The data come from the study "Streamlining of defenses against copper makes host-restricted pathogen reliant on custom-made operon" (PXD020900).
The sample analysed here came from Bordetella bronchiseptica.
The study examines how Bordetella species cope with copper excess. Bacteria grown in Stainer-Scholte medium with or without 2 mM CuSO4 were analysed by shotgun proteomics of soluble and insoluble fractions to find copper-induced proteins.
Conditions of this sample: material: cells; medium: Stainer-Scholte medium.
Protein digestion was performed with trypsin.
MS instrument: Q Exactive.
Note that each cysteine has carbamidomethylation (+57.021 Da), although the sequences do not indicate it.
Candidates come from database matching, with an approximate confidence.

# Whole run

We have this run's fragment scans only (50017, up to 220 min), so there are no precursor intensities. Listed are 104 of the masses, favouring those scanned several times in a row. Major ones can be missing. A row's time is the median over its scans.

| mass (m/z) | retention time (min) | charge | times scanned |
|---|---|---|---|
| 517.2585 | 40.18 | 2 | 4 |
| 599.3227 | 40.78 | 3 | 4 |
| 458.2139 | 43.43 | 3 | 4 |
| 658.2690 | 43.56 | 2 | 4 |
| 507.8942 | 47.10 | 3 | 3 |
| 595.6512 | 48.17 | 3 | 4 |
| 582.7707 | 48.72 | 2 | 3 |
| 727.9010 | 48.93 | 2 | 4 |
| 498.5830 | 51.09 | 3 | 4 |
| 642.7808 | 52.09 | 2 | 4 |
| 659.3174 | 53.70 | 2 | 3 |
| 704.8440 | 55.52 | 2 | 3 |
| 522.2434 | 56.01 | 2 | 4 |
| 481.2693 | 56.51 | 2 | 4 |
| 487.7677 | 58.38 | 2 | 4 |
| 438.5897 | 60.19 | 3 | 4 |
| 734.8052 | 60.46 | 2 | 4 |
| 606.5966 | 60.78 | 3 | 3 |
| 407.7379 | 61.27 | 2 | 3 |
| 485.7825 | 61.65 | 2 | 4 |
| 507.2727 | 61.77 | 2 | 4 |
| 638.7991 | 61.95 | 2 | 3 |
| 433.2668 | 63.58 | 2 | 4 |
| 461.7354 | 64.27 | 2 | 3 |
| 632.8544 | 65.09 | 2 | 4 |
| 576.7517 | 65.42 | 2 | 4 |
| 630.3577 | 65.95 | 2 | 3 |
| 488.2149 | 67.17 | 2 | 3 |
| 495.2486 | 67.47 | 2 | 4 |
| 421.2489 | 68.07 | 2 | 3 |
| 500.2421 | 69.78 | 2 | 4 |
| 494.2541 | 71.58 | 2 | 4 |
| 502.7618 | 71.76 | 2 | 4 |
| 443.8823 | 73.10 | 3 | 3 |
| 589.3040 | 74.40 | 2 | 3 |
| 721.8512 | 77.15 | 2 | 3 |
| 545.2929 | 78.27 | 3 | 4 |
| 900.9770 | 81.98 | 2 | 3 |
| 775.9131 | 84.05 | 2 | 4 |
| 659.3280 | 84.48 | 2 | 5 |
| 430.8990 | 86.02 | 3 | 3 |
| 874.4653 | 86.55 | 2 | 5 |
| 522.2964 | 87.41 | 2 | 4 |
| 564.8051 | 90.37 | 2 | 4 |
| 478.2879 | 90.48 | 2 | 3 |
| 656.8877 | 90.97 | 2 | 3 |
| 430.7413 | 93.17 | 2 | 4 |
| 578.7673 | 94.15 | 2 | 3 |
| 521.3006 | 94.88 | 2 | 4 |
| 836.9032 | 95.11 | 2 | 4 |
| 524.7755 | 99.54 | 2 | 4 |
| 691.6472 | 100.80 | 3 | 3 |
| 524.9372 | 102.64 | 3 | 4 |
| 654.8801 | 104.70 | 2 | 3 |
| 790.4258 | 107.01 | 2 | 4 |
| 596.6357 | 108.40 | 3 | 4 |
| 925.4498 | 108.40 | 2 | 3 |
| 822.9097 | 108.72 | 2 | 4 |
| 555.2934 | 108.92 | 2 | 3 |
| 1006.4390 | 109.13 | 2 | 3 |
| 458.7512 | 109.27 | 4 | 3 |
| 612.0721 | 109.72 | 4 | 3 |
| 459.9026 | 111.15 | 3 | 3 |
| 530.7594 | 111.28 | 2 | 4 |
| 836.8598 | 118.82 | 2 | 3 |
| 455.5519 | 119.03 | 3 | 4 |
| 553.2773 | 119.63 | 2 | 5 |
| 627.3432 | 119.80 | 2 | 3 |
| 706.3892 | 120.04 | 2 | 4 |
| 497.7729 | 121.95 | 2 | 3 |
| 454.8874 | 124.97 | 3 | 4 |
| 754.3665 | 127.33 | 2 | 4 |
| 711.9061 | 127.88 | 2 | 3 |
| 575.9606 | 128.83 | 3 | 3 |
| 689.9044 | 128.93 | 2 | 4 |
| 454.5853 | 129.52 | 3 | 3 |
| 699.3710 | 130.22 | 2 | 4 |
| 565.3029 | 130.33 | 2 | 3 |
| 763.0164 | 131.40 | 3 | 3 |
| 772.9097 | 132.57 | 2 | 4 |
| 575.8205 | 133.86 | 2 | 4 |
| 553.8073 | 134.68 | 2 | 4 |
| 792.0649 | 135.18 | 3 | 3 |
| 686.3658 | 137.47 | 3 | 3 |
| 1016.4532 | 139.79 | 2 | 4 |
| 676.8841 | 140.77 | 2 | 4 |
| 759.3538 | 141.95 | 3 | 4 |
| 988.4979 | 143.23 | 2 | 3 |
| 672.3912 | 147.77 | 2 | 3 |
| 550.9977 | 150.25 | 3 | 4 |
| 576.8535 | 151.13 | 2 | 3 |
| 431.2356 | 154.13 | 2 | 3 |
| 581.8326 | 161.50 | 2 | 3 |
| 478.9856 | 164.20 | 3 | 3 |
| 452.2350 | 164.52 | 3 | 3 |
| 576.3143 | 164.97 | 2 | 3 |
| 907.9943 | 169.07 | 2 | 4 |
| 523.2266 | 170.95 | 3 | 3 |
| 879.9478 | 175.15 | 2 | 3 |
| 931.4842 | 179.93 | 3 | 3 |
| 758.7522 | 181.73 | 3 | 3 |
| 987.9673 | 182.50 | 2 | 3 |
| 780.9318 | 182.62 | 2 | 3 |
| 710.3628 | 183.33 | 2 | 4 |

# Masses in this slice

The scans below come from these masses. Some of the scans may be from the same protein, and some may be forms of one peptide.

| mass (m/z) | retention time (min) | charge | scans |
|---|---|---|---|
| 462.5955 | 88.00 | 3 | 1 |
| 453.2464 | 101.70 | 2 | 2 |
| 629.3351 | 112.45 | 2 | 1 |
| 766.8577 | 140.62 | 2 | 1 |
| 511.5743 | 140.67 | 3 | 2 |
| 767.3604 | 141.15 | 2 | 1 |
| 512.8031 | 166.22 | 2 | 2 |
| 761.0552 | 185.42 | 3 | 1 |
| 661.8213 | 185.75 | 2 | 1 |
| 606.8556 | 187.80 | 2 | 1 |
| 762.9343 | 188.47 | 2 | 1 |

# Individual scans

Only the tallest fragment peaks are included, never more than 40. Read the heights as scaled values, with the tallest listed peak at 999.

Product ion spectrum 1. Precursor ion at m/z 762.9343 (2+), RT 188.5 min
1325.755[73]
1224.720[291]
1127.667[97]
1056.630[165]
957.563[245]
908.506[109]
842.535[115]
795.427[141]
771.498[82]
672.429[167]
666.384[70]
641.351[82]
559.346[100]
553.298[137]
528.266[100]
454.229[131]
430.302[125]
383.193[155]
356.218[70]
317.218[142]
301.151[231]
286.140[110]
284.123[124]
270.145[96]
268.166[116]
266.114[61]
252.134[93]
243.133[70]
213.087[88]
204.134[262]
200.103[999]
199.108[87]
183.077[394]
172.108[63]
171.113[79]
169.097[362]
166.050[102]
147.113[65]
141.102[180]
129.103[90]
Top candidate: AQTPAVDAVLELLGK
Match confidence: 99%
Source protein: Glutamate--tRNA ligase (gltX, Q7WFA9)
Assigned peaks:
- y1, 147.113
- y2, 204.134
- y3, 317.218
- y4, 430.302
- y5, 559.346
- y6, 672.429
- y7, 771.498
- y8, 842.535
- y9, 957.563
- y10, 1056.630
- y11, 1127.667
- y12, 1224.720
- b2, 200.103
- b3, 301.151
- y1-H2O, 129.103
- b2-NH3, 183.077
- b3-NH3, 284.123
- a2, 172.108
- PA-CO internal, 141.102
- PA internal, 169.097
- AV internal, 171.113
- TP internal, 199.108
- LE internal, 243.133
- TPA-H2O internal, 252.134
- PAV internal, 268.166
- TPA internal, 270.145
- AVD internal, 286.140
- LEL internal, 356.218
- PAVD internal, 383.193
- PAVDA internal, 454.229
- PAVDAV internal, 553.298

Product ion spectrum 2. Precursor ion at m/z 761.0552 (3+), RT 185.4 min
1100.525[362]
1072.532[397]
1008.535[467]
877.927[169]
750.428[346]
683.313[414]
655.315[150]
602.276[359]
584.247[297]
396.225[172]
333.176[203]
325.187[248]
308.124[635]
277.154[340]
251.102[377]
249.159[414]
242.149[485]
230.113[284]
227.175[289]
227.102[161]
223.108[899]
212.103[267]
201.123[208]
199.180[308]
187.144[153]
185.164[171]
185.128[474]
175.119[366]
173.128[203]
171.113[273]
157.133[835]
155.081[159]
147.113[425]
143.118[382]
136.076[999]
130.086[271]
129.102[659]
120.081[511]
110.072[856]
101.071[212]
Top candidate: ALGATLPEYGHVPM[+15.9949]ILGPDGEK
Match confidence: 90%
Source protein: Glutamate--tRNA ligase (gltX, Q7WFA9)
Assigned peaks:
- y1, 147.113
- y3, 333.176
- y6, 602.276
- y10, 1072.532
- y16(2+), 877.927
- b2, 185.128
- b3, 242.149
- y1-H2O, 129.102
- y1-NH3, 130.086
- y10-CH4SO, 1008.535
- b5-H2O, 396.225
- a2, 157.133
- GAT-H2O internal, 212.103
- GAT internal, 230.113
- PEYGH internal, 584.247
- PEYGHV internal, 683.313
- imm. H, 110.072
- imm. Y, 136.076

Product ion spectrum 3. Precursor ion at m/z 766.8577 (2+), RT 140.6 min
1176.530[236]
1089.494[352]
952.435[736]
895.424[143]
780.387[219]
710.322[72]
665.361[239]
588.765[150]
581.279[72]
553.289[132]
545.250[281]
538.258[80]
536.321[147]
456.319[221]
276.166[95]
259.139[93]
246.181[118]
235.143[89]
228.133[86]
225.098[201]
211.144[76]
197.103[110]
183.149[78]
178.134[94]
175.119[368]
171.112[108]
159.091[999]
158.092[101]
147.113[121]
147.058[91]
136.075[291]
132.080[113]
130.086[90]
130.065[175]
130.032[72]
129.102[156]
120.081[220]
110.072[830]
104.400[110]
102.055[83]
Top candidate: LGWSHGDDELFTR
Match confidence: 99%
Source protein: Glutamate--tRNA ligase (gltX, Q7WFA9)
Assigned peaks:
- y1, 175.119
- y2, 276.166
- y4, 536.321
- y5, 665.361
- y6, 780.387
- y7, 895.424
- y8, 952.435
- y9, 1089.494
- y9(2+), 545.250
- y10, 1176.530
- y10(2+), 588.765
- y12(2+), 710.322
- b2, 171.112
- b5, 581.279
- y1-NH3, 158.092
- y2-NH3, 259.139
- a5, 553.289
- SH-CO internal, 197.103
- SH internal, 225.098
- imm. E, 102.055
- imm. H, 110.072
- imm. F, 120.081
- imm. W, 159.091

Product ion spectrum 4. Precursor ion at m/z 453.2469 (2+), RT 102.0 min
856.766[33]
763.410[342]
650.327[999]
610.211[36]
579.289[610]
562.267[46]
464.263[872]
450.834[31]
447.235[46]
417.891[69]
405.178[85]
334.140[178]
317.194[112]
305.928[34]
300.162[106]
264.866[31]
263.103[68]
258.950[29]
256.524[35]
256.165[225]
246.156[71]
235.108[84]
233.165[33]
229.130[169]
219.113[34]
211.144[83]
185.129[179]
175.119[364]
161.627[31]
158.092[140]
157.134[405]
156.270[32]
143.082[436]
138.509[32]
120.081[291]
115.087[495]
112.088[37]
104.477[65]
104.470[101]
Top candidate: AALADFAAR
Match confidence: 99%
Source protein: Glutamate--tRNA ligase (gltX, Q7WFA9)
Assigned peaks:
- y1, 175.119
- y2, 246.156
- y3, 317.194
- y4, 464.263
- y5, 579.289
- y6, 650.327
- y7, 763.410
- b2, 143.082
- b3, 256.165
- y1-NH3, 158.092
- y2-NH3, 229.130
- y4-NH3, 447.235
- y5-NH3, 562.267
- a2, 115.087
- AL-CO internal, 157.134
- AL internal, 185.129
- FA internal, 219.113
- DF-CO internal, 235.108
- DF internal, 263.103
- ADF internal, 334.140
- ADFA internal, 405.178
- imm. R-NH3, 112.088
- imm. F, 120.081

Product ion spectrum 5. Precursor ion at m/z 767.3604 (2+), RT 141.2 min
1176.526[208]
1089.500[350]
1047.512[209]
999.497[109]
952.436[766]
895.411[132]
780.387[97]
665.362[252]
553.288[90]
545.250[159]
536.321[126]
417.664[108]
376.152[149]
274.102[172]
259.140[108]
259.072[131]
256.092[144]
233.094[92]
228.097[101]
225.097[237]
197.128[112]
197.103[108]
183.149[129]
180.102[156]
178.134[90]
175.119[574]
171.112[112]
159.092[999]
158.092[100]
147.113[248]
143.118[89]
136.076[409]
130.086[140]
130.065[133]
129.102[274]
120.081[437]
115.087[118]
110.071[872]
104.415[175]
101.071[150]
Top candidate: LGWSHGDDELFTR via the M+1 peak
Match confidence: 99%
Source protein: Glutamate--tRNA ligase (gltX, Q7WFA9)
Assigned peaks:
- y1, 175.119
- y4, 536.321
- y5, 665.362
- y6, 780.387
- y7, 895.411
- y8, 952.436
- y9, 1089.500
- y9(2+), 545.250
- y10, 1176.526
- b2, 171.112
- y1-NH3, 158.092
- y2-NH3, 259.140
- a2, 143.118
- SH-CO internal, 197.103
- SH internal, 225.097
- imm. H, 110.071
- imm. F, 120.081
- imm. W, 159.092

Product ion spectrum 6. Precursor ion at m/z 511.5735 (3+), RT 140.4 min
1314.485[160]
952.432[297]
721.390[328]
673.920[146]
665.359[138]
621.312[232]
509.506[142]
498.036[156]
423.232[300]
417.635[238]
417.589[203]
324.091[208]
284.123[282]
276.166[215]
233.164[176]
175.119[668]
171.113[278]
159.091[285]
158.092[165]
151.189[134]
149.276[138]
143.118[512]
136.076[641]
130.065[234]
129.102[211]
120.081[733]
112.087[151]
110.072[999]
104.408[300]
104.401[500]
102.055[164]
The same neutral mass as scan 3, in a different charge state and at about the same time. The peaks in common include scan 3's b2, y1, y2, y5 and y8.
Top candidate: LGWSHGDDELFTR
Match confidence: 99%
Source protein: Glutamate--tRNA ligase (gltX, Q7WFA9)
Assigned peaks:
- y1, 175.119
- y2, 276.166
- y3, 423.232
- y5, 665.359
- y8, 952.432
- b2, 171.113
- y1-NH3, 158.092
- a2, 143.118
- imm. E, 102.055
- imm. H, 110.072
- imm. R-NH3, 112.087
- imm. F, 120.081
- imm. W, 159.091

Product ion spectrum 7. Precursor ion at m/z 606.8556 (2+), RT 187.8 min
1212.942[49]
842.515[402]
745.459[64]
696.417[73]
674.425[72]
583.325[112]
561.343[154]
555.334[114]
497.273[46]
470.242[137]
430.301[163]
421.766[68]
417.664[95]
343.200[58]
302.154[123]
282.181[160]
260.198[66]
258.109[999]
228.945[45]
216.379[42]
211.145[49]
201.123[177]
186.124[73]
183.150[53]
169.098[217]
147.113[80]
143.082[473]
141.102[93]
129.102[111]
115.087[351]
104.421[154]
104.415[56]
Top candidate: AADLPAIMGLLK
Match confidence: 99%
Source protein: Glutamate--tRNA ligase (gltX, Q7WFA9)
Assigned peaks:
- y1, 147.113
- y2, 260.198
- y4, 430.301
- y5, 561.343
- y6, 674.425
- y7, 745.459
- y8, 842.515
- y8(2+), 421.766
- b2, 143.082
- b3, 258.109
- y1-H2O, 129.102
- a2, 115.087
- PA-CO internal, 141.102
- PA internal, 169.098
- LP-CO internal, 183.150
- LP internal, 211.145
- LPA internal, 282.181
- IMG internal, 302.154
- PAIMG internal, 470.242
- PAIMGL internal, 583.325

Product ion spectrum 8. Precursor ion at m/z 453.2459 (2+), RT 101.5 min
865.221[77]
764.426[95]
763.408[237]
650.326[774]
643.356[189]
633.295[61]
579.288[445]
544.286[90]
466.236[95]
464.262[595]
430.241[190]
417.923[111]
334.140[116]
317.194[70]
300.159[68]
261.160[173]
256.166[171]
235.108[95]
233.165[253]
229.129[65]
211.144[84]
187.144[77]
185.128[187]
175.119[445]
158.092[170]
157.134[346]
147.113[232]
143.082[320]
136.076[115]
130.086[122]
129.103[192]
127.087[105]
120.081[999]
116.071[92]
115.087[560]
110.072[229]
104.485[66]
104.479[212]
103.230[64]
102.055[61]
The same precursor as scan 4. Shared peaks include that scan's b2, b3, y1, y3, y4, y5, y6 and y7.
Top candidate: AALADFAAR
Match confidence: 99%
Source protein: Glutamate--tRNA ligase (gltX, Q7WFA9)
Assigned peaks:
- y1, 175.119
- y3, 317.194
- y4, 464.262
- y5, 579.288
- y6, 650.326
- y7, 763.408
- b2, 143.082
- b3, 256.166
- y1-NH3, 158.092
- y2-NH3, 229.129
- y6-NH3, 633.295
- a2, 115.087
- AL-CO internal, 157.134
- AL internal, 185.128
- ADF internal, 334.140
- imm. F, 120.081

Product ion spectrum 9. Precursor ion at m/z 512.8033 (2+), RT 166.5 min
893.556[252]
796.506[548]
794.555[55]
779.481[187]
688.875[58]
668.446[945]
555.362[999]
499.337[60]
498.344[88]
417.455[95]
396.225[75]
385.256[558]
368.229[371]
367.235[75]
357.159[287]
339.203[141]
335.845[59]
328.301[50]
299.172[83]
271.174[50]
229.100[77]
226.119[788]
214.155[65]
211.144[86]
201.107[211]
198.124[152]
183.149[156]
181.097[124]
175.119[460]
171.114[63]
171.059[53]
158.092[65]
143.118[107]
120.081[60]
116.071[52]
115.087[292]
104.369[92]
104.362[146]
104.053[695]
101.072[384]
Top candidate: MPQLGIPLR
Match confidence: 99%
Source protein: Glutamate--tRNA ligase (gltX, Q7WFA9)
Assigned peaks:
- y1, 175.119
- y3, 385.256
- y4, 498.344
- y5, 555.362
- y6, 668.446
- y7, 796.506
- y8, 893.556
- b2, 229.100
- b3, 357.159
- y1-NH3, 158.092
- y2-NH3, 271.174
- y3-NH3, 368.229
- y7-NH3, 779.481
- a2, 201.107
- LG-CO internal, 143.118
- LG internal, 171.114
- IP-CO internal, 183.149
- PQ-CO internal, 198.124
- IP internal, 211.144
- PQ internal, 226.119
- QLG internal, 299.172
- PQL internal, 339.203
- PQLG internal, 396.225
- imm. Q, 101.072
- imm. M, 104.053

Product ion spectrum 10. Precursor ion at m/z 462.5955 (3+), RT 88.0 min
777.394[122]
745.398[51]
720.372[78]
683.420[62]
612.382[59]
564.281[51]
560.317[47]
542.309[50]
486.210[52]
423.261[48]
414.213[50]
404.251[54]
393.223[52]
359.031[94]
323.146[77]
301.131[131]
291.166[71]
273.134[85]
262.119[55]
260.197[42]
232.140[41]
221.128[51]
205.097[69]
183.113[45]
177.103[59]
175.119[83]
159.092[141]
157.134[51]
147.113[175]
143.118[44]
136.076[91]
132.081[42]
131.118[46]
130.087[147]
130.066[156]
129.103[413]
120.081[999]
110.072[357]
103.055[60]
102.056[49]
Top candidate: KLNWVNAHYIK
Match confidence: 99%
Source protein: Glutamate--tRNA ligase (gltX, Q7WFA9)
Assigned peaks:
- y1, 147.113
- y2, 260.197
- y3, 423.261
- y4, 560.317
- y6, 745.398
- b4, 542.309
- y1-H2O, 129.103
- y1-NH3, 130.087
- y9-NH3(2+), 564.281
- NAH internal, 323.146
- LNW internal, 414.213
- NAHY internal, 486.210
- imm. H, 110.072
- imm. Y, 136.076
- imm. W, 159.092

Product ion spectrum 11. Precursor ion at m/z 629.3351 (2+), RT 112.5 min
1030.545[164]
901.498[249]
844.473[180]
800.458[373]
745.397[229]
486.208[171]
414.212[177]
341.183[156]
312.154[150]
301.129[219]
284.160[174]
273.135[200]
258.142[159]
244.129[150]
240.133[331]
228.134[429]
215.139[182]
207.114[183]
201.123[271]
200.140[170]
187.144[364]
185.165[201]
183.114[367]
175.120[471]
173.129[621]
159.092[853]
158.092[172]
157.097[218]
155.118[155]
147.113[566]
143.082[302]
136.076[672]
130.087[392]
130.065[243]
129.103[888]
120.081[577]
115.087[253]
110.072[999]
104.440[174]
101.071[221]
Top candidate: LNWVNAHYIK
Match confidence: 90%
Source protein: Glutamate--tRNA ligase (gltX, Q7WFA9)
Assigned peaks:
- y1, 147.113
- y6, 745.397
- y7, 844.473
- y8, 1030.545
- b2, 228.134
- b3, 414.212
- y1-H2O, 129.103
- y1-NH3, 130.087
- a2, 200.140
- NAHY internal, 486.208
- imm. H, 110.072
- imm. Y, 136.076
- imm. W, 159.092

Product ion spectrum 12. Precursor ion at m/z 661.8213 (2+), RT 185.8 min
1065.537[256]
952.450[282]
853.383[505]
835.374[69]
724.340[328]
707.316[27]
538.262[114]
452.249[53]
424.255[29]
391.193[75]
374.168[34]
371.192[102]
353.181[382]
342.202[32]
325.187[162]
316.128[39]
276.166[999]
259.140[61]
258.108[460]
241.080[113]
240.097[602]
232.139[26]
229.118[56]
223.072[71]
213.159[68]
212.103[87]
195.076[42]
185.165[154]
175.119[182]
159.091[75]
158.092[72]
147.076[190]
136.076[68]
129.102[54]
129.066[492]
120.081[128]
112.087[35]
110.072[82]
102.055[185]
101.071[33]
Top candidate: EQLVEWFDTR
Match confidence: 99%
Source protein: Glutamate--tRNA ligase (gltX, Q7WFA9)
Assigned peaks:
- y1, 175.119
- y2, 276.166
- y3, 391.193
- y4, 538.262
- y5, 724.340
- y6, 853.383
- y7, 952.450
- y8, 1065.537
- b2, 258.108
- b3, 371.192
- y1-NH3, 158.092
- y2-NH3, 259.140
- y3-NH3, 374.168
- y5-NH3, 707.316
- y6-H2O, 835.374
- b2-H2O, 240.097
- b2-NH3, 241.080
- b3-H2O, 353.181
- b4-H2O, 452.249
- a1, 102.055
- LV-CO internal, 185.165
- LV internal, 213.159
- VE internal, 229.118
- EW internal, 316.128
- LVE internal, 342.202
- imm. Q, 101.071
- imm. R-NH3, 112.087
- imm. F, 120.081
- imm. W, 159.091

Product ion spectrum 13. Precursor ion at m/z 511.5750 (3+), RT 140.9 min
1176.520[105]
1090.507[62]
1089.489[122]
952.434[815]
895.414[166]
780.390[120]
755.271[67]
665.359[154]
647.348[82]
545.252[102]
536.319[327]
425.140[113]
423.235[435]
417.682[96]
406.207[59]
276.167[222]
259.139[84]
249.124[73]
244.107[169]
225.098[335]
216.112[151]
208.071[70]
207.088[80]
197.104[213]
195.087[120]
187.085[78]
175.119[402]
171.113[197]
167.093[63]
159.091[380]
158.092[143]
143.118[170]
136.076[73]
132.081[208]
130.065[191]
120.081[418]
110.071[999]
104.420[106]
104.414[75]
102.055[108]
Same neutral mass as scan 3, in a different charge state and at about the same time. The peaks in common include scan 3's y4, y5, y6, y7, y8, y9, y9(2+) and y10.
Top candidate: LGWSHGDDELFTR
Match confidence: 99%
Source protein: Glutamate--tRNA ligase (gltX, Q7WFA9)
Assigned peaks:
- y1, 175.119
- y2, 276.167
- y3, 423.235
- y4, 536.319
- y5, 665.359
- y6, 780.390
- y7, 895.414
- y8, 952.434
- y9, 1089.489
- y9(2+), 545.252
- y10, 1176.520
- b2, 171.113
- y1-NH3, 158.092
- y2-NH3, 259.139
- y3-NH3, 406.207
- y5-H2O, 647.348
- a2, 143.118
- HG-CO internal, 167.093
- HG internal, 195.087
- SH-CO internal, 197.104
- SH-H2O internal, 207.088
- GW-CO internal, 216.112
- SH internal, 225.098
- GW internal, 244.107
- FT internal, 249.124
- HGDD internal, 425.140
- imm. E, 102.055
- imm. H, 110.071
- imm. F, 120.081
- imm. W, 159.091

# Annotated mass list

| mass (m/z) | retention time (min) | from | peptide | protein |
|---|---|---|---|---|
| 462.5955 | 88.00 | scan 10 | KLNWVNAHYIK | gltX |
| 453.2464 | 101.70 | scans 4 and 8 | AALADFAAR | gltX |
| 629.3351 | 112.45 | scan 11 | LNWVNAHYIK | gltX |
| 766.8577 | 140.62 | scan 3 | LGWSHGDDELFTR | gltX |
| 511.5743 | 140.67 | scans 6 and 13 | LGWSHGDDELFTR | gltX |
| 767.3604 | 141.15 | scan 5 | LGWSHGDDELFTR via the M+1 peak | gltX |
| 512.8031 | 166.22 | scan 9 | MPQLGIPLR | gltX |
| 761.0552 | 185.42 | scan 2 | ALGATLPEYGHVPM[+15.9949]ILGPDGEK | gltX |
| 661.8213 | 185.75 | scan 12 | EQLVEWFDTR | gltX |
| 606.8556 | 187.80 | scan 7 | AADLPAIMGLLK | gltX |
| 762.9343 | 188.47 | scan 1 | AQTPAVDAVLELLGK | gltX |

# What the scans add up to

- Scans 1, 2, 3, 4, 5, 6, 7, 8, 9, 10, 11, 12 and 13: 9 peptides of Glutamate--tRNA ligase (gltX, Q7WFA9). These scans cover residues 239-260, 290-312, 325-335, 359-370, 408-416, 442-450 and 457-471 of its 481 residues.